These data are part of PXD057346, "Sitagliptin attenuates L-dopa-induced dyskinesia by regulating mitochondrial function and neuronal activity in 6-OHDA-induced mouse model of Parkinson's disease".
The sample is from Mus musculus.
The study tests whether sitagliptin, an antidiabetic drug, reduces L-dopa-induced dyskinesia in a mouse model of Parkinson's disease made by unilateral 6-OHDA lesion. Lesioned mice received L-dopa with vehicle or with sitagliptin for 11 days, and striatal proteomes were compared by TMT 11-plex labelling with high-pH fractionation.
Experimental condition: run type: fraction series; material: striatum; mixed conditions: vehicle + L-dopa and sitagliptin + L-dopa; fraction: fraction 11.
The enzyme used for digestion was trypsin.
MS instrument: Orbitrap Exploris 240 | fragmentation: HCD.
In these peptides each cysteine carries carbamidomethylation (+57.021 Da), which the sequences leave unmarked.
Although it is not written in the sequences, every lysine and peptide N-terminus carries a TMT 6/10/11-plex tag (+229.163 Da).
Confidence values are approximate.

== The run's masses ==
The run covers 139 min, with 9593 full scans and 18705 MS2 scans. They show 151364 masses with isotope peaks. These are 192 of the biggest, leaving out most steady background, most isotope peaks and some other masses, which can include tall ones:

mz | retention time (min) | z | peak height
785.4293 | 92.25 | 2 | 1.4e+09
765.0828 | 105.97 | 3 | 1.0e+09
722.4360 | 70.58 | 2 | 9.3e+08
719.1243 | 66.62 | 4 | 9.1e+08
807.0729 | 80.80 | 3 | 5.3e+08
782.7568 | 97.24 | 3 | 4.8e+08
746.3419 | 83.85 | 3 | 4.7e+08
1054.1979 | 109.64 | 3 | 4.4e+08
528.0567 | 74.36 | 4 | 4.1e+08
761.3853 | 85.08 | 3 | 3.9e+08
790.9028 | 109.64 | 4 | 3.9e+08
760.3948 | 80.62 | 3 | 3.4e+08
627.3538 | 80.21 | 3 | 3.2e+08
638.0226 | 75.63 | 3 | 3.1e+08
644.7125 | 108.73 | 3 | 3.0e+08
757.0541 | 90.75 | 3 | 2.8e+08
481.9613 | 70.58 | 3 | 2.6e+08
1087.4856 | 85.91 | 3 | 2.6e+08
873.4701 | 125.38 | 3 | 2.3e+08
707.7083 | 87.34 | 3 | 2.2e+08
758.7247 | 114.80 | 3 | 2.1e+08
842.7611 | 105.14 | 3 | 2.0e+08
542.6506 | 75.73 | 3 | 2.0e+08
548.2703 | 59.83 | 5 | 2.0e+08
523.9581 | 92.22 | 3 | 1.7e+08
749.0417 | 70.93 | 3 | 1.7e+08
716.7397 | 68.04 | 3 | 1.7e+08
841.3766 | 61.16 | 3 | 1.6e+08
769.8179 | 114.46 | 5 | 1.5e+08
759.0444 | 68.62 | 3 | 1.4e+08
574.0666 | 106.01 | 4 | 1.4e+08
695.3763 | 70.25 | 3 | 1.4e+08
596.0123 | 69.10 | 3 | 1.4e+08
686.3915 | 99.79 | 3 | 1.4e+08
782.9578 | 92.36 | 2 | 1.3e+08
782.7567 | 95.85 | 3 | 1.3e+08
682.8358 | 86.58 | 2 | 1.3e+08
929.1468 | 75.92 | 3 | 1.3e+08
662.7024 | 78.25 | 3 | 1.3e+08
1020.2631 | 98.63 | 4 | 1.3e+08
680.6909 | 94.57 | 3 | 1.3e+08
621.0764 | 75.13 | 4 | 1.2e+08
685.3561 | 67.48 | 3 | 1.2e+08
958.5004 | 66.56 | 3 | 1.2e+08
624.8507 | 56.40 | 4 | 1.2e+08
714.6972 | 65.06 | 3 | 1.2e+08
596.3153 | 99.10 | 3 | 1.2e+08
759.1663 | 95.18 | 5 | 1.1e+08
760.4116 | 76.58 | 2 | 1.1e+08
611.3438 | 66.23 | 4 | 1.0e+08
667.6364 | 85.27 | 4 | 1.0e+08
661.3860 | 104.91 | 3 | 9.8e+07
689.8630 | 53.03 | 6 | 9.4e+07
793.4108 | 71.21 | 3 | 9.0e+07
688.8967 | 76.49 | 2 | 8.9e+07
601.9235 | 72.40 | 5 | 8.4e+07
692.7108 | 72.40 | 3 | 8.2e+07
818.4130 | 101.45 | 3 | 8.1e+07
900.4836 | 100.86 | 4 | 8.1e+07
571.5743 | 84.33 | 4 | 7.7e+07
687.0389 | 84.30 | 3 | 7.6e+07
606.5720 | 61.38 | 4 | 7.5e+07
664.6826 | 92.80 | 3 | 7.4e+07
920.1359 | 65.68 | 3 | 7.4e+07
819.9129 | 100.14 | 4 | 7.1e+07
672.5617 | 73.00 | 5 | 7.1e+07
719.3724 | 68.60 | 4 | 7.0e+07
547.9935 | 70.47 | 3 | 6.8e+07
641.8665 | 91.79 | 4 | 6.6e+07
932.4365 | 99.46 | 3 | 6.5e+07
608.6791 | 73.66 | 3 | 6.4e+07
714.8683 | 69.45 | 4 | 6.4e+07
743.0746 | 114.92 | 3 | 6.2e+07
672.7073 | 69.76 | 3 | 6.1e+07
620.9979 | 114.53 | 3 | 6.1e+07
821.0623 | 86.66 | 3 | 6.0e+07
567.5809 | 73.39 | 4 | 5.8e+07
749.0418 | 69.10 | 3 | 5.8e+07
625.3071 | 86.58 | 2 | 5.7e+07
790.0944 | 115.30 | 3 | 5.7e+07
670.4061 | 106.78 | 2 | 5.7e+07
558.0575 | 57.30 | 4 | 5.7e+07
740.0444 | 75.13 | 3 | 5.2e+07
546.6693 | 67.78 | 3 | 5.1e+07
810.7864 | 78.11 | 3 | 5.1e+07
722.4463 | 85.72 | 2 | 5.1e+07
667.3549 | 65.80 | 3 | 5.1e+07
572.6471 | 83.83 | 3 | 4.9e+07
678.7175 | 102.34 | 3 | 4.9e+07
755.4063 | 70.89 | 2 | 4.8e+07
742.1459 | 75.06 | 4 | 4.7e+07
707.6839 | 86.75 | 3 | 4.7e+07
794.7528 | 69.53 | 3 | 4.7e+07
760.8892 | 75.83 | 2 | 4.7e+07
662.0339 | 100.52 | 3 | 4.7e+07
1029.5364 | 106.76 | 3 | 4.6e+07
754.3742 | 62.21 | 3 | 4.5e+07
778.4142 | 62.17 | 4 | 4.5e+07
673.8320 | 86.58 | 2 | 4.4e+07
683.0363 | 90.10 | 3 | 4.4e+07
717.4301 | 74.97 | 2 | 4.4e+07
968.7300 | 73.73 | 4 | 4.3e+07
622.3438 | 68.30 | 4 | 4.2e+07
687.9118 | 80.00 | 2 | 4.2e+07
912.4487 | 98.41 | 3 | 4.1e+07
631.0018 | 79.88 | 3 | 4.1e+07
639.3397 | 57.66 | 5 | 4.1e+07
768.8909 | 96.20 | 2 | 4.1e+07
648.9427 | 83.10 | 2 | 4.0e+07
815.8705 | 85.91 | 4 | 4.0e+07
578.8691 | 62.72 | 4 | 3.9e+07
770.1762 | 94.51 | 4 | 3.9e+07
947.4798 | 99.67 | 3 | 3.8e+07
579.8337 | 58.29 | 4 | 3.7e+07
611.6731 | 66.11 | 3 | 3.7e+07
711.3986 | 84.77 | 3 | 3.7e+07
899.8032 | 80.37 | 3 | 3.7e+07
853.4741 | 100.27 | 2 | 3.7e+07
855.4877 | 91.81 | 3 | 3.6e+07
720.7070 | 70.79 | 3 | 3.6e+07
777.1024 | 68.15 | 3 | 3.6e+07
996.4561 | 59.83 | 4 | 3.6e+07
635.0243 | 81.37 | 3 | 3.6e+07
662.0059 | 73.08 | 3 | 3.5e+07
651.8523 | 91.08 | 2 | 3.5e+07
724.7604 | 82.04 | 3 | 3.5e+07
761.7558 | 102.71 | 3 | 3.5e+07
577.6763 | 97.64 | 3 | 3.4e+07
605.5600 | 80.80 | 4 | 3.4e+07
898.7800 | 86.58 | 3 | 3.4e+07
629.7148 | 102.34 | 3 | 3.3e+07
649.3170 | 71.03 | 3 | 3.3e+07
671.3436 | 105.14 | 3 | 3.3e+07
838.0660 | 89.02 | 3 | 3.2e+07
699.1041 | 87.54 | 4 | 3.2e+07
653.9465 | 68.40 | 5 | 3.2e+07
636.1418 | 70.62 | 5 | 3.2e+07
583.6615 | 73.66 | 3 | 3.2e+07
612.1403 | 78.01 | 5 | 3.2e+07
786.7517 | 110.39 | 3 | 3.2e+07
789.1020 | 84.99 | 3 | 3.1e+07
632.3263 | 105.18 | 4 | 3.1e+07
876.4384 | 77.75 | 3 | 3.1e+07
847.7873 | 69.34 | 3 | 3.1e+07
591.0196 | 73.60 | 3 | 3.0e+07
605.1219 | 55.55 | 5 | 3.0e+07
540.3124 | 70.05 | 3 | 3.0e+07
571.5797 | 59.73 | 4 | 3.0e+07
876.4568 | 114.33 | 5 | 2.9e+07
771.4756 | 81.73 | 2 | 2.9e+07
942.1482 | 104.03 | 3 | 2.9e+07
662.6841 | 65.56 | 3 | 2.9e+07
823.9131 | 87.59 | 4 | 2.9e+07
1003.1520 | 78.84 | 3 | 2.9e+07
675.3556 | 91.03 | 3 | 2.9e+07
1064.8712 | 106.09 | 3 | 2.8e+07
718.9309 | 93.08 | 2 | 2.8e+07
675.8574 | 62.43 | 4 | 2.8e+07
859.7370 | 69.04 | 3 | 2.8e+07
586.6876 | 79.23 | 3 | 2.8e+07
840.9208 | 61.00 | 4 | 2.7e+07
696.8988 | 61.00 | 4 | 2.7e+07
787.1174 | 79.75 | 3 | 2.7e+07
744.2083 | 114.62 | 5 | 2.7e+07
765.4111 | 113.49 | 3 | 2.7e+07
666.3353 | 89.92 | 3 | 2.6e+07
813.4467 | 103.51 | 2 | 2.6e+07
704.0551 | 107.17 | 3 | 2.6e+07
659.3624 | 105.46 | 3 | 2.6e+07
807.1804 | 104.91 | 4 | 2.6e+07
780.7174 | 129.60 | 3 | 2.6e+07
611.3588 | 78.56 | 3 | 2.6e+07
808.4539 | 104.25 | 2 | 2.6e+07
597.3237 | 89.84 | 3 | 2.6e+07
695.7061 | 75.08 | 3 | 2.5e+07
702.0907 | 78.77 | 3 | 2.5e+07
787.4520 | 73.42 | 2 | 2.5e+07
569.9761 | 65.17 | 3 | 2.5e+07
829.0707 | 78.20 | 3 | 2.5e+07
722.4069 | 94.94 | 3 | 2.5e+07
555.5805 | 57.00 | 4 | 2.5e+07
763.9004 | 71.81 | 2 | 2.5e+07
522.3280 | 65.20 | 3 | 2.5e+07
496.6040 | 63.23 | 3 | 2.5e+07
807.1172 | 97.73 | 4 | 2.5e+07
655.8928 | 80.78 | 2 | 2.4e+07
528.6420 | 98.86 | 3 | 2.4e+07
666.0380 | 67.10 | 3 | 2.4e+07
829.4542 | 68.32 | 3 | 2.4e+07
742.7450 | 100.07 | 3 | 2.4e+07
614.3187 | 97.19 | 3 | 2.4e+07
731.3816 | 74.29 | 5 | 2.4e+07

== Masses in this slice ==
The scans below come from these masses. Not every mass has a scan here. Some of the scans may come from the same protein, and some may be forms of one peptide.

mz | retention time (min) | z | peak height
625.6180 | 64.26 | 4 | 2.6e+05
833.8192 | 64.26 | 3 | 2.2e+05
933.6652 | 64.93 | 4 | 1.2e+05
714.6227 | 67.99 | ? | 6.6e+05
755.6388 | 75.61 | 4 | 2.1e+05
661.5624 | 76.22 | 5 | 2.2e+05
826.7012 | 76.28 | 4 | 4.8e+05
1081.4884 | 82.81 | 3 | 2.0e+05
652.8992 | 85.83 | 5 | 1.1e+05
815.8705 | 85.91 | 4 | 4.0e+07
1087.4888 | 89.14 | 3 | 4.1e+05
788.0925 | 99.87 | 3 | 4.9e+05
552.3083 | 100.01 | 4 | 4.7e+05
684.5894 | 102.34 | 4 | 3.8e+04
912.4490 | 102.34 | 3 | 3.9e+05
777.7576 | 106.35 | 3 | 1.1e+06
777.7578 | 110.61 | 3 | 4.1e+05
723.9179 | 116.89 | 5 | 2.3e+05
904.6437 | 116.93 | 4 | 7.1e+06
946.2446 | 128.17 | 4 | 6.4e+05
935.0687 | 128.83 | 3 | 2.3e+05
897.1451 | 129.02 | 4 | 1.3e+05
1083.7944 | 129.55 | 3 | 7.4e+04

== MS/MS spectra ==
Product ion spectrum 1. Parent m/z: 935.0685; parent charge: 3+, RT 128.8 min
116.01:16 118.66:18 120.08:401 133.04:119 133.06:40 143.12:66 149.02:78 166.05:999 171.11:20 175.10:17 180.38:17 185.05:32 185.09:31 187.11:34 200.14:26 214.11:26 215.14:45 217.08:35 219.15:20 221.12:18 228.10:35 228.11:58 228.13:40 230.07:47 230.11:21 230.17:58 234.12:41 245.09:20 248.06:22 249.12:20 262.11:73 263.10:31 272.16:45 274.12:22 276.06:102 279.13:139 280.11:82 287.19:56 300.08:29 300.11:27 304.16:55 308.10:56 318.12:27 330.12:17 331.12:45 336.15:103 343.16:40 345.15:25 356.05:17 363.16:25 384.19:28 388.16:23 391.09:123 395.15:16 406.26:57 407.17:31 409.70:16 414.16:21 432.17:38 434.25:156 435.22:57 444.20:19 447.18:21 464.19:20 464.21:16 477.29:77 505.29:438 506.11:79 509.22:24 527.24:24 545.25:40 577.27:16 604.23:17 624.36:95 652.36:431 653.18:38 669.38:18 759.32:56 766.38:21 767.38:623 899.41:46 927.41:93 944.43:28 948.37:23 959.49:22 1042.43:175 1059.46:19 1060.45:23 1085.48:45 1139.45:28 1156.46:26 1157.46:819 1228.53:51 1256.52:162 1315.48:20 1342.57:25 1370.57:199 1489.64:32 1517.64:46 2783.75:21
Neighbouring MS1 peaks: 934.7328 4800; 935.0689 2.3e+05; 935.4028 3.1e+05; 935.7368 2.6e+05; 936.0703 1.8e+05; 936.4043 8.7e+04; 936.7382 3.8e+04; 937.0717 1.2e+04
Peak labels:
* 166.05 = y1
* 279.13 = y2
* 336.15 = y3
* 435.22 = y4
* 287.19 = b1
* 434.25 = b2
* 505.29 = b3
* 652.36 = b4
* 767.38 = b5
* 927.41 = b6
* 1042.43 = b7
* 1157.46 = b8
* 1256.52 = b9
* 1370.57 = b10
* 1517.64 = b11
* 215.14 = y2-64
* 272.16 = y3-64
* 1139.45 = b8-18
* 406.26 = a2
* 477.29 = a3
* 624.36 = a4
* 899.41 = a6
* 1228.53 = a9
* 1342.57 = a10
* 1489.64 = a11
* 143.12 = GL-28 internal
* 171.11 = GL internal
* 200.14 = NL-28 internal
* 214.11 = VN internal
* 217.08 = TD internal
* 221.12 = FT-28 internal
* 228.13 = NL internal
* 230.07 = DN internal
* 234.12 = NF-28 internal
* 248.06 = DC-28 internal
* 249.12 = FT internal
* 262.11 = NF internal
* 263.10 = FD internal
* 274.12 = LC internal
* 276.06 = DC internal
* 280.11 = CF-28 internal
* 300.11 = TTD-18 internal
* 304.16 = FVG internal
* 308.10 = CF internal
* 318.12 = TTD internal
* 330.12 = DDV internal
* 331.12 = TDN internal
* 343.16 = DNL internal
* 345.15 = NFT-18 internal
* 363.16 = NFT internal
* 388.16 = NLC internal
* 391.09 = DCD internal
* 407.17 = CFV internal
* 432.17 = TTDN internal
* 444.20 = TDNL internal
* 464.19 = CFVG internal
* 464.21 = NFTT internal
* 506.11 = DCDD internal
* 120.08 = imm F
* 133.04 = imm C(cam)
* 230.17 = cleaved tag
Proposed peptide: GFAFDCDDVNFTTDNLCFVGLM[Oxidation] (99%)
Protein: Sodium/potassium-transporting ATPase subunit alpha-3 (Atp1a3, Q6PIC6)

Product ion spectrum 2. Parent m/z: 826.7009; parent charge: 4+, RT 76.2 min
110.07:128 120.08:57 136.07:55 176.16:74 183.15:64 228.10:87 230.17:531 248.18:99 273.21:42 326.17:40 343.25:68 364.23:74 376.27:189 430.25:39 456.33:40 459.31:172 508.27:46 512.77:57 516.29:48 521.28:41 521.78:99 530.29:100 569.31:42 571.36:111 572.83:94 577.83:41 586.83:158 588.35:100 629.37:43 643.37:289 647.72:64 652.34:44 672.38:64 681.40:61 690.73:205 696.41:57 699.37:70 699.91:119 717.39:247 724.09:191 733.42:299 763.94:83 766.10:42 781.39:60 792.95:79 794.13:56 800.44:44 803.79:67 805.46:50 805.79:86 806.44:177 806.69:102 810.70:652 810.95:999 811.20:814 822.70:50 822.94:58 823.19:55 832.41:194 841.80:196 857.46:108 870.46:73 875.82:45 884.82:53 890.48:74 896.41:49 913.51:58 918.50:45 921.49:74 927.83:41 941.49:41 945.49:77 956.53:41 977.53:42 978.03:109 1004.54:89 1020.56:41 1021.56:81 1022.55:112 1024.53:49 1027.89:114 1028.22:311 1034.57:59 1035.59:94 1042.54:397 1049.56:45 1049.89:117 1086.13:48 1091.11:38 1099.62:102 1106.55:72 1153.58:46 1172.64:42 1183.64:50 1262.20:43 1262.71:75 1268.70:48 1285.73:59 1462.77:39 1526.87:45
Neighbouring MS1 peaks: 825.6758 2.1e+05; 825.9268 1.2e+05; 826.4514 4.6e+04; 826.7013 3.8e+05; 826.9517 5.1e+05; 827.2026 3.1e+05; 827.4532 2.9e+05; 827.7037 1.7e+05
Peak labels:
* 376.27 = y1
* 652.34 = y3
* 781.39 = y4
* 896.41 = y5
* 1106.55 = y7
* 806.44 = y17(3+)
* 343.25 = b1
* 456.33 = b2
* 571.36 = b3
* 364.23 = b4(2+)
* 530.29 = b7(2+)
* 1172.64 = b8
* 586.83 = b8(2+)
* 1285.73 = b9
* 643.37 = b9(2+)
* 699.91 = b10(2+)
* 1526.87 = b11
* 763.94 = b11(2+)
* 647.72 = b13(3+)
* 1035.59 = b14(2+)
* 690.73 = b14(3+)
* 1099.62 = b15(2+)
* 733.42 = b15(3+)
* 1262.20 = b18(2+)
* 841.80 = b18(3+)
* 884.82 = b19(3+)
* 927.83 = b20(3+)
* 459.31 = y2-64
* 588.35 = y3-64
* 717.39 = y4-64
* 832.41 = y5-64
* 945.49 = y6-64
* 870.46 = b5-17
* 941.49 = b6-17
* 1042.54 = b7-17
* 521.28 = b7-18(2+)
* 521.78 = b7-17(2+)
* 577.83 = b8-18(2+)
* 1268.70 = b9-17
* 1091.11 = b15-17(2+)
* 810.70 = precursor-64(4+)
* 326.17 = PLD internal
* 672.38 = QGKE internal
* 230.17 = cleaved tag
* 810.95 = precursor-64(4+) M+1
* 811.20 = precursor-64(4+) M+2
* 1262.71 = b18(2+) M+1
Proposed peptide: ILDRCATILLQGKEQPLDEEM[Oxidation]K (99%)
Protein: Sodium/potassium-transporting ATPase subunit alpha-3 (Atp1a3, Q6PIC6)

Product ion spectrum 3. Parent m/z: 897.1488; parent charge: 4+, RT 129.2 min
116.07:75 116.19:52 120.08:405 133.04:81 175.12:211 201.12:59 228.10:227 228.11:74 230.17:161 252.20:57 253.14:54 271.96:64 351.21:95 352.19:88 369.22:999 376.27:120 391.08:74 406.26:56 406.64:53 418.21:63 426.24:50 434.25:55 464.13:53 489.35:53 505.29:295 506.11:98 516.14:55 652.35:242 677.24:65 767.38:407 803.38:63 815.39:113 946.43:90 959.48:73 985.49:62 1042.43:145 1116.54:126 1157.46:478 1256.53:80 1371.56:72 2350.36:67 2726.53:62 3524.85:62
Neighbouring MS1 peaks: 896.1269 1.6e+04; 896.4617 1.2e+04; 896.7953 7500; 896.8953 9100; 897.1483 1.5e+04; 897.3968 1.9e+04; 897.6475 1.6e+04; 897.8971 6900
Peak labels:
* 175.12 = y1
* 369.22 = y3
* 815.39 = y7
* 946.43 = y8
* 1116.54 = y10
* 434.25 = b2
* 505.29 = b3
* 652.35 = b4
* 767.38 = b5
* 1042.43 = b7
* 1157.46 = b8
* 1256.53 = b9
* 351.21 = y3-18
* 352.19 = y3-17
* 406.26 = a2
* 391.08 = DCD internal
* 506.11 = DCDD internal
* 120.08 = imm F
* 133.04 = imm C(cam)
* 230.17 = cleaved tag
Proposed peptide: GFAFDCDDVNFTTDNLCFVGLMSMIDPPR as its M+2 isotope (60%); else GFAFDCDDVN[Deamidated]FTTDNLCFVGLMSMIDPPR as its M+1 isotope (25%)
The 1 Da shift has two readings: isotope or deamidation.
Protein: Sodium/potassium-transporting ATPase subunit alpha-3 (Atp1a3, Q6PIC6)

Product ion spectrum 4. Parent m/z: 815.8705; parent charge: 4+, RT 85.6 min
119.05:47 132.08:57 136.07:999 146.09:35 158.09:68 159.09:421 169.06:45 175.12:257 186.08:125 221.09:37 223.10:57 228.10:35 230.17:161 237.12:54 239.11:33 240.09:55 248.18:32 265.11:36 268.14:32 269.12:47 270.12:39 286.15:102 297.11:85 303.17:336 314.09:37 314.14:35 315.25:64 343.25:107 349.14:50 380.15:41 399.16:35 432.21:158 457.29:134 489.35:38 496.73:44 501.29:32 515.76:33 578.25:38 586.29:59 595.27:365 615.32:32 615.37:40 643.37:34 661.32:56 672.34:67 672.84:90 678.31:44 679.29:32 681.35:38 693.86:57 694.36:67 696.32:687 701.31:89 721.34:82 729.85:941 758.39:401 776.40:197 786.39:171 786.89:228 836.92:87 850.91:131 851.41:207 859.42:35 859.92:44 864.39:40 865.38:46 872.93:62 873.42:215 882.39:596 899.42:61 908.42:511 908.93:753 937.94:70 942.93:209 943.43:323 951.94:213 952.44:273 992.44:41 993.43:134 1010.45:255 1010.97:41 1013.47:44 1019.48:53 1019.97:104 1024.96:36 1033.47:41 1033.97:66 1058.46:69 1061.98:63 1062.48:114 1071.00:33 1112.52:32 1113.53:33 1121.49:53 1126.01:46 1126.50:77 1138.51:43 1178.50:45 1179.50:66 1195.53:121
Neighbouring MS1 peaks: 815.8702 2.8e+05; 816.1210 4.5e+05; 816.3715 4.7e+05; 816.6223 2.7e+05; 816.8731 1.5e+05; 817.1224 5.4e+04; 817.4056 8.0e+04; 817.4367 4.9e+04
Peak labels:
* 175.12 = y1
* 303.17 = y2
* 432.21 = y3
* 595.27 = y4
* 696.32 = y5
* 882.39 = y6
* 1010.45 = y7
* 1138.51 = y8
* 1195.53 = y9
* 343.25 = b1
* 457.29 = b2
* 643.37 = b3
* 758.39 = b4
* 873.42 = b5
* 615.32 = b8(2+)
* 672.34 = b9(2+)
* 729.85 = b10(2+)
* 786.39 = b11(2+)
* 850.91 = b12(2+)
* 908.42 = b13(2+)
* 951.94 = b14(2+)
* 1033.47 = b15(2+)
* 1061.98 = b16(2+)
* 1126.01 = b17(2+)
* 158.09 = y1-17
* 286.15 = y2-17
* 578.25 = y4-17
* 678.31 = y5-18
* 679.29 = y5-17
* 864.39 = y6-18
* 992.44 = y7-18
* 993.43 = y7-17
* 496.73 = y7-18(2+)
* 1121.49 = y8-17
* 1178.50 = y9-17
* 1113.53 = b7-17
* 721.34 = b10-17(2+)
* 899.42 = b13-18(2+)
* 942.93 = b14-18(2+)
* 943.43 = b14-17(2+)
* 1024.96 = b15-17(2+)
* 315.25 = a1
* 615.37 = a3
* 186.08 = GQ internal
* 221.09 = YG internal
* 237.12 = TY-28 internal
* 265.11 = TY internal
* 314.14 = GQQ internal
* 349.14 = YGQ internal
* 136.07 = imm Y
* 159.09 = imm W
* 230.17 = cleaved tag
* 672.84 = b9(2+) M+1
* 786.89 = b11(2+) M+1
* 851.41 = b12(2+) M+1
* 908.93 = b13(2+) M+1
* 952.44 = b14(2+) M+1
* 1033.97 = b15(2+) M+1
* 1062.48 = b16(2+) M+1
Proposed peptide: LNWDDRTVNDLEDSYGQQWTYEQR (99%)
Protein: Sodium/potassium-transporting ATPase subunit alpha-3 (Atp1a3, Q6PIC6)

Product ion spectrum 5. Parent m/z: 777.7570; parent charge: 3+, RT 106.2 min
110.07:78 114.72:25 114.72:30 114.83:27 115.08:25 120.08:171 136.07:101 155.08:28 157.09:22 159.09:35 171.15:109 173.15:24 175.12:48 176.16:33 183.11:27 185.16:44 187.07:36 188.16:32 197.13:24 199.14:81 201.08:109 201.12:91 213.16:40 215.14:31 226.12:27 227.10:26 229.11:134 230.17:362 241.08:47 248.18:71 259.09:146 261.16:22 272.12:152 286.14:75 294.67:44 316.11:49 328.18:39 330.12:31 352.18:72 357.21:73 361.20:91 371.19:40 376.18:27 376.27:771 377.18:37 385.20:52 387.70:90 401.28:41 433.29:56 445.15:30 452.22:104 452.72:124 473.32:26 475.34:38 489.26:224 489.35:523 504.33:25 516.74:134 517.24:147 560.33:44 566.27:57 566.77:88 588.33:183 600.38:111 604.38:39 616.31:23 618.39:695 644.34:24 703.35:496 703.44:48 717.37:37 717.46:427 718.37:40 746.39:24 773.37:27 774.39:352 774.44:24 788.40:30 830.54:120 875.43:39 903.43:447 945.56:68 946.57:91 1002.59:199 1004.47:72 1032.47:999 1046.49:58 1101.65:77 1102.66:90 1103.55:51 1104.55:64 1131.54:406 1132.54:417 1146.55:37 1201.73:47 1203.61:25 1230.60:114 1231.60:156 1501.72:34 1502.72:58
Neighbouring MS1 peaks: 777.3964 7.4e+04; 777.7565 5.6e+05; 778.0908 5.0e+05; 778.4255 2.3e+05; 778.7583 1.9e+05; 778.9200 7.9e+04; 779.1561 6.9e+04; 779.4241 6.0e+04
Peak labels:
* 376.27 = y1
* 489.35 = y2
* 618.39 = y3
* 717.46 = y4
* 830.54 = y5
* 945.56 = y6
* 1002.59 = y7
* 1101.65 = y8
* 361.20 = b1
* 489.26 = b2
* 588.33 = b3
* 703.35 = b4
* 774.39 = b5
* 903.43 = b6
* 1032.47 = b7
* 1131.54 = b8
* 1230.60 = b9
* 1501.72 = b12
* 600.38 = y3-18
* 560.33 = a3
* 746.39 = a5
* 875.43 = a6
* 1004.47 = a7
* 1103.55 = a8
* 157.09 = VG internal
* 171.15 = VV-28 internal
* 185.16 = LV-28 internal
* 187.07 = N[Deamidated]A internal
* 199.14 = VV internal
* 201.08 = AE internal
* 201.12 = EV-28 internal
* 213.16 = LV internal
* 229.11 = EV internal
* 241.08 = EE-18 internal
* 259.09 = EE internal
* 272.12 = VGD internal
* 286.14 = VN[Deamidated]A internal
* 316.11 = N[Deamidated]AE internal
* 328.18 = EVV internal
* 330.12 = AEE internal
* 371.19 = VVGD internal
* 385.20 = VGDL internal
* 445.15 = N[Deamidated]AEE internal
* 230.17 = cleaved tag
* 1102.66 = y8 M+1
* 1104.55 = a8 M+1
* 1132.54 = b8 M+1
* 1231.60 = b9 M+1
* 1502.72 = b12 M+1
Proposed peptide: MQVN[Deamidated]AEEVVVGDLVEIK (99%)
Protein: Sodium/potassium-transporting ATPase subunit alpha-3 (Atp1a3, Q6PIC6)

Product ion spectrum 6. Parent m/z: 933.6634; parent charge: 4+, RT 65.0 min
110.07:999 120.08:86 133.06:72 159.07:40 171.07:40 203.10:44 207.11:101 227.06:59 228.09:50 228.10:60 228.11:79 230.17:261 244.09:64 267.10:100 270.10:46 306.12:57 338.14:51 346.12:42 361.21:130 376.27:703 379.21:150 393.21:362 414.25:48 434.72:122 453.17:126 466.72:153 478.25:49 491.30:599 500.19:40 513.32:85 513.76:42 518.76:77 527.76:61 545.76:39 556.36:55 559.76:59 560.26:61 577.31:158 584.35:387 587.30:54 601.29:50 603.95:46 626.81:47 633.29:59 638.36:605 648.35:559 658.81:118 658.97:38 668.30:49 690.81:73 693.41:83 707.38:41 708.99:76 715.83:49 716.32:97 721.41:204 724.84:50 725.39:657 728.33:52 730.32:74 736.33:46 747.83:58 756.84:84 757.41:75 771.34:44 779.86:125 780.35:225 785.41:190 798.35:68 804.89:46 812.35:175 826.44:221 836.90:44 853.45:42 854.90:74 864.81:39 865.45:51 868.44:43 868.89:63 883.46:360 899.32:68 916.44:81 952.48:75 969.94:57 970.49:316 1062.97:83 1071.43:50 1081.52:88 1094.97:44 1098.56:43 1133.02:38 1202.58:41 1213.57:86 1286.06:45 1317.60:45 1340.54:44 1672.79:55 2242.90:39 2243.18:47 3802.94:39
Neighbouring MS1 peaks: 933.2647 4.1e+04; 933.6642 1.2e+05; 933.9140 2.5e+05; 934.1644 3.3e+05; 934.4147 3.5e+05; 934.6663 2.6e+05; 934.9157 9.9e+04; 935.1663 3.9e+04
Peak labels:
* 376.27 = y1
* 491.30 = y2
* 638.36 = y3
* 725.39 = y4
* 826.44 = y5
* 883.46 = y6
* 970.49 = y7
* 1213.57 = y9
* 478.25 = b2
* 577.31 = b3
* 648.35 = b4
* 785.41 = b5
* 393.21 = b5(2+)
* 466.72 = b6(2+)
* 559.76 = b7(2+)
* 633.29 = b8(2+)
* 690.81 = b9(2+)
* 747.83 = b10(2+)
* 707.38 = y4-18
* 865.45 = y6-18
* 952.48 = y7-18
* 1081.52 = y8-17
* 414.25 = b2-64
* 513.32 = b3-64
* 584.35 = b4-64
* 721.41 = b5-64
* 868.44 = b6-64
* 757.41 = a5
* 159.07 = GT internal
* 203.10 = TT internal
* 244.09 = DQ internal
* 267.10 = HE internal
* 338.14 = HEA internal
* 346.12 = TED internal
* 453.17 = HEAD internal
* 110.07 = imm H
* 120.08 = imm F
* 230.17 = cleaved tag
Proposed peptide: M[Oxidation]TVAHM[Oxidation]WFDNQIHEADTTEDQSGTSFDK (99%)
Protein: Sodium/potassium-transporting ATPase subunit alpha-3 (Atp1a3, Q6PIC6)

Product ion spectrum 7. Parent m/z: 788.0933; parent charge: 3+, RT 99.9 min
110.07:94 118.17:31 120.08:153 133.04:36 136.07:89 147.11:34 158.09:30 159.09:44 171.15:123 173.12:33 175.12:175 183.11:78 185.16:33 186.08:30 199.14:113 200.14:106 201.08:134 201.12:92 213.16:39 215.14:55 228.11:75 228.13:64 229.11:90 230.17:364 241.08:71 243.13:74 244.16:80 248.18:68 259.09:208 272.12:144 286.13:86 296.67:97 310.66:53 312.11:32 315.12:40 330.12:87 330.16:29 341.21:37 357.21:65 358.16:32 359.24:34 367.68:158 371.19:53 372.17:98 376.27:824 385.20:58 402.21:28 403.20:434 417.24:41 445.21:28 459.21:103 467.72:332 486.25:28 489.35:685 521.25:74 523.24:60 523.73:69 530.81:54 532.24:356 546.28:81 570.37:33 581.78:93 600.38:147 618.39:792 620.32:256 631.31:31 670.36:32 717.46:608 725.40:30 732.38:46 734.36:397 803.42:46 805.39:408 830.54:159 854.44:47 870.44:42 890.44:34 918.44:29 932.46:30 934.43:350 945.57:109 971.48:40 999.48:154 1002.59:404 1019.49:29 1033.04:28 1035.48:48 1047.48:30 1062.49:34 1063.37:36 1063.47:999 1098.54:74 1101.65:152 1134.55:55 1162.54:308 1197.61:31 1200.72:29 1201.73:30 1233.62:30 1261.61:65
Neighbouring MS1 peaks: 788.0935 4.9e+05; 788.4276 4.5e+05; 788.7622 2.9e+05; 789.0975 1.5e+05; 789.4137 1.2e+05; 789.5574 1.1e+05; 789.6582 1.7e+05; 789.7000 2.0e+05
Relative to scan 5, the neutral mass is about 31.01 Da heavier. The peaks in common include scan 5's y1, y2, y3, y4, y5, y6, y7 and y8. Moved by the same mass: scan 5's b4 to 734.36, b5 to 805.39, b6 to 934.43, b7 to 1063.47, b8 to 1162.54.
Peak labels:
* 376.27 = y1
* 489.35 = y2
* 618.39 = y3
* 717.46 = y4
* 830.54 = y5
* 945.57 = y6
* 1002.59 = y7
* 1101.65 = y8
* 1200.72 = y9
* 521.25 = b2
* 620.32 = b3
* 734.36 = b4
* 805.39 = b5
* 934.43 = b6
* 1063.47 = b7
* 1162.54 = b8
* 1261.61 = b9
* 359.24 = y1-17
* 600.38 = y3-18
* 1035.48 = a7
* 1134.55 = a8
* 158.09 = NA-28 internal
* 171.15 = VV-28 internal
* 185.16 = LV-28 internal
* 186.08 = NA internal
* 199.14 = VV internal
* 200.14 = QV-28 internal
* 201.08 = AE internal
* 201.12 = EV-28 internal
* 213.16 = LV internal
* 215.14 = EI-28 internal
* 228.13 = QV internal
* 229.11 = EV internal
* 241.08 = EE-18 internal
* 243.13 = EI internal
* 259.09 = EE internal
* 272.12 = VGD internal
* 286.13 = GDL internal
* 312.11 = AEE-18 internal
* 315.12 = NAE internal
* 330.12 = AEE internal
* 358.16 = EEV internal
* 371.19 = VVGD internal
* 385.20 = VGDL internal
* 230.17 = cleaved tag
* 1201.73 = y9 M+1
Proposed peptide: M[Dioxidation]QVNAEEVVVGDLVEIK (90%)
Protein: Sodium/potassium-transporting ATPase subunit alpha-3 (Atp1a3, Q6PIC6)

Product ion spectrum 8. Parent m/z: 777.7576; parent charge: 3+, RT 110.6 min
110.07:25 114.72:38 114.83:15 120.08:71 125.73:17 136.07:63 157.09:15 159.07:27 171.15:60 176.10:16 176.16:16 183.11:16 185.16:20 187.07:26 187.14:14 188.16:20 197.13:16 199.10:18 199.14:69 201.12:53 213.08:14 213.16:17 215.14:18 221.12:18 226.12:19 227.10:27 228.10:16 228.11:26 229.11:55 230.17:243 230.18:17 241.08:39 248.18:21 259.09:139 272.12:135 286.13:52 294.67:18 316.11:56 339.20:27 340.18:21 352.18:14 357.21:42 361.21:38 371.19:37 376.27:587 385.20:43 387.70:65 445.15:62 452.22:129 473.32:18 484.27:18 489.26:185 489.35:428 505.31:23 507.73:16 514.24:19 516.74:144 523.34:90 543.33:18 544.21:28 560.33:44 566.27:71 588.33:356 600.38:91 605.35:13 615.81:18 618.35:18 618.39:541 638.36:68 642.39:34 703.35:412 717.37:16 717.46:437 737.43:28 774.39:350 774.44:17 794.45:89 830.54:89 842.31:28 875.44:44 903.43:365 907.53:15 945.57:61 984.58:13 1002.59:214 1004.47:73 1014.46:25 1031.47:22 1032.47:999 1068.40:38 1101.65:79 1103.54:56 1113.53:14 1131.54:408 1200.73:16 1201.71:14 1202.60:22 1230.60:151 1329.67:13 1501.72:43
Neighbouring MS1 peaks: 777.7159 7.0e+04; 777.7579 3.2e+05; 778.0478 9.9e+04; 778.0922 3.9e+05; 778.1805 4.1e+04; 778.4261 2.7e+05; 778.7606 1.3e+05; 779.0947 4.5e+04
Same precursor as scan 5, but 4 min later. Recurring here: that scan's y1, y2, y3, y4, y5, y6, y7 and y8.
Peak labels:
* 376.27 = y1
* 489.35 = y2
* 618.39 = y3
* 717.46 = y4
* 830.54 = y5
* 945.57 = y6
* 1002.59 = y7
* 1101.65 = y8
* 1200.73 = y9
* 361.21 = b1
* 489.26 = b2
* 588.33 = b3
* 703.35 = b4
* 774.39 = b5
* 903.43 = b6
* 1032.47 = b7
* 1131.54 = b8
* 1230.60 = b9
* 1329.67 = b10
* 1501.72 = b12
* 600.38 = y3-18
* 984.58 = y7-18
* 1014.46 = b7-18
* 1113.53 = b8-18
* 560.33 = a3
* 875.44 = a6
* 1004.47 = a7
* 1103.54 = a8
* 1202.60 = a9
* 157.09 = VG internal
* 159.07 = N[Deamidated]A-28 internal
* 171.15 = VV-28 internal
* 185.16 = LV-28 internal
* 187.07 = N[Deamidated]A internal
* 199.14 = VV internal
* 201.12 = EV-28 internal
* 213.16 = LV internal
* 229.11 = EV internal
* 241.08 = EE-18 internal
* 259.09 = EE internal
* 272.12 = VGD internal
* 286.13 = VN[Deamidated]A internal
* 316.11 = N[Deamidated]AE internal
* 371.19 = VVGD internal
* 385.20 = VGDL internal
* 445.15 = N[Deamidated]AEE internal
* 230.17 = cleaved tag
Proposed peptide: MQVN[Deamidated]AEEVVVGDLVEIK (99%)
Protein: Sodium/potassium-transporting ATPase subunit alpha-3 (Atp1a3, Q6PIC6)

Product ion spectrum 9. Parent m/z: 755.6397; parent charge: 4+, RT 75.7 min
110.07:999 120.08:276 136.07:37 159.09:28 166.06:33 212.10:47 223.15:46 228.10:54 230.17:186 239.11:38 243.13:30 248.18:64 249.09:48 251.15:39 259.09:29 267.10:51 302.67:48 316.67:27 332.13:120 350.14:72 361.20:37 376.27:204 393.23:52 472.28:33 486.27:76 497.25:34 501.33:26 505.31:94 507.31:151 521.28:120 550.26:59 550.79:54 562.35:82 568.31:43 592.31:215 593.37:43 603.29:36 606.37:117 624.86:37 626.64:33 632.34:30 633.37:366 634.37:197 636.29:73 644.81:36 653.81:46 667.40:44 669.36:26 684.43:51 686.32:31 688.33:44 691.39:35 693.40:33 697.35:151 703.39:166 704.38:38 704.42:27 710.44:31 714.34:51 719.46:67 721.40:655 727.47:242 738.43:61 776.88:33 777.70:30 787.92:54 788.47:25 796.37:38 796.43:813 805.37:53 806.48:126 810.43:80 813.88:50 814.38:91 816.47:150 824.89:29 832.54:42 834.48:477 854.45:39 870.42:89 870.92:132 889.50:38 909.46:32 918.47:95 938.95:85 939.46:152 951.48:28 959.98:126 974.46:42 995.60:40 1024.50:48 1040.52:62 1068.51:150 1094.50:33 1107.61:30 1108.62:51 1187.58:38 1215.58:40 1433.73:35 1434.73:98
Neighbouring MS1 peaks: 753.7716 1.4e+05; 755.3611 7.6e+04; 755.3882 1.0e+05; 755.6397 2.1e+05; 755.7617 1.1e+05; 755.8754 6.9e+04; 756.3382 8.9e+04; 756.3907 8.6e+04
Peak labels: no ion series assigned
Proposed peptide: none found

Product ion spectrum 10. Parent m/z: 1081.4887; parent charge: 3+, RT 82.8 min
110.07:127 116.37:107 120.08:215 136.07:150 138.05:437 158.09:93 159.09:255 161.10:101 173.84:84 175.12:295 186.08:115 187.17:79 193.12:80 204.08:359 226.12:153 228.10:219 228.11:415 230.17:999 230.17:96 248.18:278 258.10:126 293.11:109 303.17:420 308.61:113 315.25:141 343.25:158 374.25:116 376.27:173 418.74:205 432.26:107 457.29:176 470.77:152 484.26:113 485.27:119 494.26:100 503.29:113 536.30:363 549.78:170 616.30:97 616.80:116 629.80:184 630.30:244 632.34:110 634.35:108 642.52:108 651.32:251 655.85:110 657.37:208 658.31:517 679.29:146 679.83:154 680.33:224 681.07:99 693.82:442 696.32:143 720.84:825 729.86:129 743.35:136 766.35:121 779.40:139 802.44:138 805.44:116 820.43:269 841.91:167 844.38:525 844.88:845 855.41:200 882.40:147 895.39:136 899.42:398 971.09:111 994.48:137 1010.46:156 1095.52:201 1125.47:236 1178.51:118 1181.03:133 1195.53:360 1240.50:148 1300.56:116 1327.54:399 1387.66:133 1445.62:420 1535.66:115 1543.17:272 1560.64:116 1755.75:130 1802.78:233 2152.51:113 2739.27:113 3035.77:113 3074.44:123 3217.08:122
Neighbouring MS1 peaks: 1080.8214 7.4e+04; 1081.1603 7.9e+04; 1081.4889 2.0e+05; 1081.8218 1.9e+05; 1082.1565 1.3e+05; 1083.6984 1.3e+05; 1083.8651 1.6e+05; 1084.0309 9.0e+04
Peak labels:
* 175.12 = y1
* 303.17 = y2
* 696.32 = y5
* 882.40 = y6
* 1010.46 = y7
* 1195.53 = y9
* 1445.62 = y11
* 1560.64 = y12
* 1802.78 = y14
* 343.25 = b1
* 457.29 = b2
* 855.41 = b5
* 720.84 = b10(2+)
* 841.91 = b12(2+)
* 899.42 = b13(2+)
* 1181.03 = b18(2+)
* 158.09 = y1-17
* 679.29 = y5-17
* 1178.51 = y9-17
* 994.48 = b6-17
* 1095.52 = b7-17
* 315.25 = a1
* 136.07 = imm Y
* 159.09 = imm W
* 230.17 = cleaved tag
Proposed peptide: LNWDD[Dehydrated]RTVNDLEDSYGQQWTYEQR (45%); else LNWD[Dehydrated]DRTVNDLEDSYGQQWTYEQR (45%)
Too few site-determining ions to place the modification firmly.
Protein: Sodium/potassium-transporting ATPase subunit alpha-3 (Atp1a3, Q6PIC6)

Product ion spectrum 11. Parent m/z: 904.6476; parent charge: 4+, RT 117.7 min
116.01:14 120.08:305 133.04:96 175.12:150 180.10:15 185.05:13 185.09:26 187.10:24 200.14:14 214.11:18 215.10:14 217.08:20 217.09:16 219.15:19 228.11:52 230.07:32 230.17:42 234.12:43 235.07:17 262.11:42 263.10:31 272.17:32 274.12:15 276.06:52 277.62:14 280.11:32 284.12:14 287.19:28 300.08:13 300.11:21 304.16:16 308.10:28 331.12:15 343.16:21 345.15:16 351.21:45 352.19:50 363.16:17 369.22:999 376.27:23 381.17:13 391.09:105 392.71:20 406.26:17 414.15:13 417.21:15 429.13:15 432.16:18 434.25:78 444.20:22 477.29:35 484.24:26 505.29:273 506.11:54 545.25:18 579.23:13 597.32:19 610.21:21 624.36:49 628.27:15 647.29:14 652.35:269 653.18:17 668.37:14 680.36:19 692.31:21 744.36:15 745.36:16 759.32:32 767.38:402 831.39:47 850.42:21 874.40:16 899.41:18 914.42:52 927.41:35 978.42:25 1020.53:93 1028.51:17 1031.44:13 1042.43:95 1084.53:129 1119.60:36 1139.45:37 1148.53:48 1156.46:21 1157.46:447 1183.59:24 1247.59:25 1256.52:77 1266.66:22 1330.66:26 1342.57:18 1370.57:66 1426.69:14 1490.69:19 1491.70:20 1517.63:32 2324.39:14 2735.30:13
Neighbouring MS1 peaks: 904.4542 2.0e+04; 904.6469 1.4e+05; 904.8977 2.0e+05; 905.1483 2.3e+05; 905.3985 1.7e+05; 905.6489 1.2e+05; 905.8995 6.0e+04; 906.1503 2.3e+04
Relative to scan 1, this peptide measures about 812.38 Da heavier. The peaks in common include that scan's b4, b5, b6, b7, b8, b9, b10 and b11. Moved by the same mass: scan 1's y1 to 978.42 (y8 here), y3 to 1148.53 (y10 here), y4 to 1247.59 (y11 here).
Peak labels:
* 175.12 = y1
* 272.17 = y2
* 369.22 = y3
* 484.24 = y4
* 597.32 = y5
* 744.36 = y6
* 831.39 = y7
* 978.42 = y8
* 1148.53 = y10
* 1247.59 = y11
* 287.19 = b1
* 434.25 = b2
* 505.29 = b3
* 652.35 = b4
* 767.38 = b5
* 927.41 = b6
* 1042.43 = b7
* 1157.46 = b8
* 1256.52 = b9
* 1370.57 = b10
* 1517.63 = b11
* 351.21 = y3-18
* 352.19 = y3-17
* 680.36 = y6-64
* 914.42 = y8-64
* 1084.53 = y10-64
* 1183.59 = y11-64
* 1330.66 = y12-64
* 1490.69 = y13-64
* 1139.45 = b8-18
* 406.26 = a2
* 477.29 = a3
* 624.36 = a4
* 899.41 = a6
* 1342.57 = a10
* 187.10 = DV-28 internal
* 214.11 = VN internal
* 215.10 = DV internal
* 217.08 = TD internal
* 230.07 = DN internal
* 234.12 = NF-28 internal
* 235.07 = M[Oxidation]S internal
* 262.11 = NF internal
* 263.10 = FD internal
* 274.12 = LC internal
* 276.06 = DC internal
* 280.11 = CF-28 internal
* 304.16 = FVG internal
* 308.10 = CF internal
* 331.12 = TDN internal
* 343.16 = DNL internal
* 345.15 = NFT-18 internal
* 363.16 = NFT internal
* 391.09 = DCD internal
* 417.21 = VGLM[Oxidation] internal
* 432.16 = TTDN internal
* 444.20 = TDNL internal
* 506.11 = DCDD internal
* 120.08 = imm F
* 133.04 = imm C(cam)
* 230.17 = cleaved tag
* 1491.70 = y13-64 M+1
Proposed peptide: GFAFDCDDVNFTTDNLCFVGLM[Oxidation]SM[Oxidation]IDPPR (99%)
Protein: Sodium/potassium-transporting ATPase subunit alpha-3 (Atp1a3, Q6PIC6)

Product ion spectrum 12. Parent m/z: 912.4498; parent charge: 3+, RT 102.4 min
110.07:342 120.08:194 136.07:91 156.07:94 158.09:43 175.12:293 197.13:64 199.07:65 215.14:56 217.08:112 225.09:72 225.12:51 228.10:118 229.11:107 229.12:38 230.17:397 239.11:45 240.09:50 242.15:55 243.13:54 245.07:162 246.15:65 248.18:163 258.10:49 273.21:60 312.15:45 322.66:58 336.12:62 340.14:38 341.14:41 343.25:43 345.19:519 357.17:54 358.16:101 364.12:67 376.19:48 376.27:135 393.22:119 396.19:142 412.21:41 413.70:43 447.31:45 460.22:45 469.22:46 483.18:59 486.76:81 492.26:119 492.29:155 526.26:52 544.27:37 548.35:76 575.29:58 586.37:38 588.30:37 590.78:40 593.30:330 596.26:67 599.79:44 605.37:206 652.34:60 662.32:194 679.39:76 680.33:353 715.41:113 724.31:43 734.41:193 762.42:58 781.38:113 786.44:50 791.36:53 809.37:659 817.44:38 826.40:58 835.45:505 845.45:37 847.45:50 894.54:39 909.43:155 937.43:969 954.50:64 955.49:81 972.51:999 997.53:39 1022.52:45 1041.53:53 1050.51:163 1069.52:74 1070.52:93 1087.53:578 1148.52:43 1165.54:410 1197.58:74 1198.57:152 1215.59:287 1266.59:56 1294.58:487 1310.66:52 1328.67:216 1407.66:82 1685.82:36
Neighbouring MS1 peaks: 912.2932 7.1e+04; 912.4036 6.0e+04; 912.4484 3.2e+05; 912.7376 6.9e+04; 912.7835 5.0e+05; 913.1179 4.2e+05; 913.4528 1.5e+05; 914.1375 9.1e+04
Peak labels:
* 175.12 = y1
* 246.15 = y2
* 393.22 = y3
* 492.29 = y4
* 605.37 = y5
* 734.41 = y6
* 835.45 = y7
* 972.51 = y8
* 486.76 = y8(2+)
* 1087.53 = y9
* 544.27 = y9(2+)
* 1215.59 = y10
* 1328.67 = y11
* 1685.82 = y14
* 345.19 = b1
* 492.26 = b2
* 593.30 = b3
* 680.33 = b4
* 809.37 = b5
* 937.43 = b6
* 1050.51 = b7
* 1165.54 = b8
* 1294.58 = b9
* 1407.66 = b10
* 158.09 = y1-17
* 229.12 = y2-17
* 376.19 = y3-17
* 817.44 = y7-18
* 954.50 = y8-18
* 955.49 = y8-17
* 1069.52 = y9-18
* 1197.58 = y10-18
* 1198.57 = y10-17
* 1310.66 = y11-18
* 575.29 = b3-18
* 662.32 = b4-18
* 791.36 = b5-18
* 652.34 = a4
* 781.38 = a5
* 909.43 = a6
* 1022.52 = a7
* 1266.59 = a9
* 199.07 = SE-18 internal
* 215.14 = EI-28 internal
* 217.08 = SE internal
* 225.12 = EI-18 internal
* 229.11 = ID internal
* 239.11 = HT internal
* 240.09 = EQ-18 internal
* 242.15 = QI internal
* 243.13 = EI internal
* 245.07 = DE internal
* 258.10 = EQ internal
* 340.14 = IDE-18 internal
* 357.17 = QID internal
* 358.16 = IDE internal
* 483.18 = N[Deamidated]HTE internal
* 110.07 = imm H
* 120.08 = imm F
* 230.17 = cleaved tag
* 1070.52 = y9-18 M+1
Proposed peptide: DFTSEQIDEILQN[Deamidated]HTEIVFAR (99%)
Protein: Sodium/potassium-transporting ATPase subunit alpha-3 (Atp1a3, Q6PIC6)

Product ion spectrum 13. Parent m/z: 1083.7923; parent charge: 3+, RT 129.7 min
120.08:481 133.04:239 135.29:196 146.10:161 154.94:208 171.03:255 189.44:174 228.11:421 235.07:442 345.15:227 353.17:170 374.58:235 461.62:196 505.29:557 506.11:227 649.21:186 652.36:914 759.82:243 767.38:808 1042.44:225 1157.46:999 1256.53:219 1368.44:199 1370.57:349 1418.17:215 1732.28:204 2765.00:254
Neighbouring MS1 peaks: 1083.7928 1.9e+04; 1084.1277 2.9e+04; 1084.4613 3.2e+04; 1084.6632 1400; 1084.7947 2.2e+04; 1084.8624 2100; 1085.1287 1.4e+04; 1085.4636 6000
Peak labels:
* 505.29 = b3
* 652.36 = b4
* 767.38 = b5
* 1042.44 = b7
* 1157.46 = b8
* 1256.53 = b9
* 1370.57 = b10
* 235.07 = SM[Oxidation] internal
* 506.11 = DCDD internal
* 120.08 = imm F
* 133.04 = imm C(cam)
Proposed peptide: GFAFDCDDVNFTTDNLCFVGLMSM[Oxidation]ID (45%); else GFAFDCDDVNFTTDNLCFVGLM[Oxidation]SMID (45%)
Too few site-determining ions to place the modification firmly.
Protein: Sodium/potassium-transporting ATPase subunit alpha-3 (Atp1a3, Q6PIC6)

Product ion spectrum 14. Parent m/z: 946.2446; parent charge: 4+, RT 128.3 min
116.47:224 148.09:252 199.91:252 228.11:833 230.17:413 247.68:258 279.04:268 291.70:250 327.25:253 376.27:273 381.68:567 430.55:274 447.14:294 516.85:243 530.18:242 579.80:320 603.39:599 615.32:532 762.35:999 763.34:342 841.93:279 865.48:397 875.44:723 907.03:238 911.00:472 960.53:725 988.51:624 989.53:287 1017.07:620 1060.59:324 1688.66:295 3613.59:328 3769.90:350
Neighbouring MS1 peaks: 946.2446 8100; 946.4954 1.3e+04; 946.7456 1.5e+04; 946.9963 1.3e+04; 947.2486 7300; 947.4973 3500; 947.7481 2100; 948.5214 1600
Peak labels:
* 376.27 = y1
* 603.39 = y3
* 865.48 = y5
* 615.32 = b4
* 762.35 = b5
* 875.44 = b6
* 988.51 = b7
* 230.17 = cleaved tag
Proposed peptide: QAADM[Oxidation]ILLDDNFASIVTGVEEGRLIFDNLK (60%)
Protein: Sodium/potassium-transporting ATPase subunit alpha-3 (Atp1a3, Q6PIC6) (or a close relative), if the peptide is right

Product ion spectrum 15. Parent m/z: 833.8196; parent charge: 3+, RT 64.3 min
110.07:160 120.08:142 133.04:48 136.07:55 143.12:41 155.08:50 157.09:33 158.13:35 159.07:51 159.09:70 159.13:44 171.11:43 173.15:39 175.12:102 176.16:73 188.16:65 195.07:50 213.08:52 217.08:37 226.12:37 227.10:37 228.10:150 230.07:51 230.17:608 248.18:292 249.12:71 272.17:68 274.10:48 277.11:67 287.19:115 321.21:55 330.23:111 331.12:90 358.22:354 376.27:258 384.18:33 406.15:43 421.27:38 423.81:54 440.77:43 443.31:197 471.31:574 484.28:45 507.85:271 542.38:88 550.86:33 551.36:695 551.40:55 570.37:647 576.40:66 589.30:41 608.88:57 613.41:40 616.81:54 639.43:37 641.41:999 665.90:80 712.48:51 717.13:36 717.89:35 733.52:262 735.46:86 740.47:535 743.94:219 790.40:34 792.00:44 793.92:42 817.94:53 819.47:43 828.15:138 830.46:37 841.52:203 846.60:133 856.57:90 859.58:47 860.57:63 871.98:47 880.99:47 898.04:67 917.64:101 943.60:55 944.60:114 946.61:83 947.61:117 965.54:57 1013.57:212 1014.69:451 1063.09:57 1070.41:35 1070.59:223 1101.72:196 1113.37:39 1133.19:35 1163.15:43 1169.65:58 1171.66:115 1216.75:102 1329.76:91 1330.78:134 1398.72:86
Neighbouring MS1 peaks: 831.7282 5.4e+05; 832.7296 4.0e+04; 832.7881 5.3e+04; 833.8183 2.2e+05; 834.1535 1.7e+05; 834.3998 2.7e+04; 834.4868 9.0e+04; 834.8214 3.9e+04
Peak labels:
* 376.27 = y1
* 733.52 = y2
* 846.60 = y3
* 423.81 = y3(2+)
* 917.64 = y4
* 1014.69 = y5
* 507.85 = y5(2+)
* 1101.72 = y6
* 551.36 = y6(2+)
* 1216.75 = y7
* 608.88 = y7(2+)
* 1330.78 = y8
* 665.90 = y8(2+)
* 743.94 = y10(2+)
* 965.54 = y15(2+)
* 287.19 = b1
* 358.22 = b2
* 471.31 = b3
* 570.37 = b4
* 641.41 = b5
* 740.47 = b6
* 841.52 = b7
* 1013.57 = b9
* 1070.59 = b10
* 1169.65 = b11
* 1398.72 = b13
* 871.98 = y13-17(2+)
* 330.23 = a2
* 443.31 = a3
* 542.38 = a4
* 613.41 = a5
* 712.48 = a6
* 828.15 = precursor-17(3+)
* 143.12 = VA-28 internal
* 157.09 = GV internal
* 159.07 = TG internal
* 171.11 = VA internal
* 230.07 = ND internal
* 274.10 = TGD internal
* 331.12 = TGDG internal
* 639.43 = PALK internal
* 230.17 = cleaved tag
Proposed peptide: GAIVAVTGDGVNDSPALKK (99%)
Protein: Sodium/potassium-transporting ATPase subunit alpha-3 (Atp1a3, Q6PIC6) (or a close relative)

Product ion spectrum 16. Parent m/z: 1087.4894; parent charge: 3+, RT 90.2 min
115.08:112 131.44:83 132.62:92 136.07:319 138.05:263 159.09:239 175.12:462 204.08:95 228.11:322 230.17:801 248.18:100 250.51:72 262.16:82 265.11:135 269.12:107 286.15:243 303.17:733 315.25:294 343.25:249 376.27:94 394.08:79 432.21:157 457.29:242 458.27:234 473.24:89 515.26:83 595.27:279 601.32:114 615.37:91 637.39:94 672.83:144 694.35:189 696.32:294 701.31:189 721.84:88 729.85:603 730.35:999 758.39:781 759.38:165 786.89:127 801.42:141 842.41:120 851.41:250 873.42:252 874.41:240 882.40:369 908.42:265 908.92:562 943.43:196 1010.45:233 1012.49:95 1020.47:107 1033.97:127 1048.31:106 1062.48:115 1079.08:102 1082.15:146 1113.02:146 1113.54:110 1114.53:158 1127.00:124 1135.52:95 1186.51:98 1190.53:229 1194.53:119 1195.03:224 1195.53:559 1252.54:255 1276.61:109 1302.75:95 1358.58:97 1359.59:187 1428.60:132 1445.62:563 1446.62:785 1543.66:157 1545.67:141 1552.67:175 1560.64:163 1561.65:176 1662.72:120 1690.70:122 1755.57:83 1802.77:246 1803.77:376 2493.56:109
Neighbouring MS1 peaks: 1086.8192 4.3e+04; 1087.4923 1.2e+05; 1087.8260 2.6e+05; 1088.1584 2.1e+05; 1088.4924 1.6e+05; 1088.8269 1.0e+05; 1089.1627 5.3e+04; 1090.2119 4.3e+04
The same neutral mass as scan 4, in a different charge state, but 5 min later. Recurring here: that scan's y1, y2, y3, y4, y5, y6, y7 and y9.
Peak labels:
* 175.12 = y1
* 303.17 = y2
* 432.21 = y3
* 595.27 = y4
* 696.32 = y5
* 882.40 = y6
* 1010.45 = y7
* 1195.53 = y9
* 1358.58 = y10
* 1445.62 = y11
* 1560.64 = y12
* 1802.77 = y14
* 1194.53 = y19(2+)
* 343.25 = b1
* 457.29 = b2
* 758.39 = b4
* 873.42 = b5
* 515.26 = b6(2+)
* 729.85 = b10(2+)
* 908.42 = b13(2+)
* 286.15 = y2-17
* 1428.60 = y11-17
* 1012.49 = b6-17
* 1113.54 = b7-17
* 943.43 = b14-17(2+)
* 315.25 = a1
* 615.37 = a3
* 265.11 = TY internal
* 136.07 = imm Y
* 159.09 = imm W
* 230.17 = cleaved tag
* 730.35 = b10(2+) M+1
* 908.92 = b13(2+) M+1
* 1195.03 = y19(2+) M+1
* 1446.62 = y11 M+1
* 1561.65 = y12 M+1
* 1803.77 = y14 M+1
Proposed peptide: LNWDDRTVNDLEDSYGQQWTYEQR (99%)
Protein: Sodium/potassium-transporting ATPase subunit alpha-3 (Atp1a3, Q6PIC6)

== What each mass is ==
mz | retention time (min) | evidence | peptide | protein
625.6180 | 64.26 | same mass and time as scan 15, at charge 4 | GAIVAVTGDGVNDSPALKK | Atp1a3 (or a close relative)
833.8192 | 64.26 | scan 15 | GAIVAVTGDGVNDSPALKK | Atp1a3 (or a close relative)
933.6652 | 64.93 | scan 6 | M[Oxidation]TVAHM[Oxidation]WFDNQIHEADTTEDQSGTSFDK | Atp1a3
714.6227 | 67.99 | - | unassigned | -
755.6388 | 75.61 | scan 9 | unassigned | -
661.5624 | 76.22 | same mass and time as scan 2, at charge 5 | ILDRCATILLQGKEQPLDEEM[Oxidation]K | Atp1a3
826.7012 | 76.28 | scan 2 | ILDRCATILLQGKEQPLDEEM[Oxidation]K | Atp1a3
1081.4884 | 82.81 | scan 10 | LNWDD[Dehydrated]RTVNDLEDSYGQQWTYEQR (site uncertain) | Atp1a3
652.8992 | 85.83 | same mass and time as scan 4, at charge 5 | LNWDDRTVNDLEDSYGQQWTYEQR | Atp1a3
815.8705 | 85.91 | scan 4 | LNWDDRTVNDLEDSYGQQWTYEQR | Atp1a3
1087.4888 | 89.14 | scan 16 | LNWDDRTVNDLEDSYGQQWTYEQR | Atp1a3
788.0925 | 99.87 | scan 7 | M[Dioxidation]QVNAEEVVVGDLVEIK | Atp1a3
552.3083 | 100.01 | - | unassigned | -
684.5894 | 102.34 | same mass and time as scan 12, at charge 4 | DFTSEQIDEILQN[Deamidated]HTEIVFAR | Atp1a3
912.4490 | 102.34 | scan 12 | DFTSEQIDEILQN[Deamidated]HTEIVFAR | Atp1a3
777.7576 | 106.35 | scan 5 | MQVN[Deamidated]AEEVVVGDLVEIK | Atp1a3
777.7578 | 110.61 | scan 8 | MQVN[Deamidated]AEEVVVGDLVEIK | Atp1a3
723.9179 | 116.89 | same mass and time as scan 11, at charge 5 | GFAFDCDDVNFTTDNLCFVGLM[Oxidation]SM[Oxidation]IDPPR | Atp1a3
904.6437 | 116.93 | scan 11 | GFAFDCDDVNFTTDNLCFVGLM[Oxidation]SM[Oxidation]IDPPR | Atp1a3
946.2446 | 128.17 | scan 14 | QAADM[Oxidation]ILLDDNFASIVTGVEEGRLIFDNLK (uncertain) | Atp1a3 (or a close relative), if the peptide is right
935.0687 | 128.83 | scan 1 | GFAFDCDDVNFTTDNLCFVGLM[Oxidation] | Atp1a3
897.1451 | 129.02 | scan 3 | GFAFDCDDVNFTTDNLCFVGLMSMIDPPR as its M+2 isotope (uncertain) | Atp1a3
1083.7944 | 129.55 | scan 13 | GFAFDCDDVNFTTDNLCFVGLMSM[Oxidation]ID (site uncertain) | Atp1a3

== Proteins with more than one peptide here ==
- Scans 1, 2, 3, 4, 5, 6, 7, 8, 10, 11, 12, 13, 15 and 16: 9 peptides of Sodium/potassium-transporting ATPase subunit alpha-3 (Atp1a3, Q6PIC6). These scans cover residues 168-184, 376-403, 504-525, 558-586, 662-682, 699-717 and 878-901 of its 1013 residues. 1 of the peptides could also come from a close relative. Scan 14 may belong here too.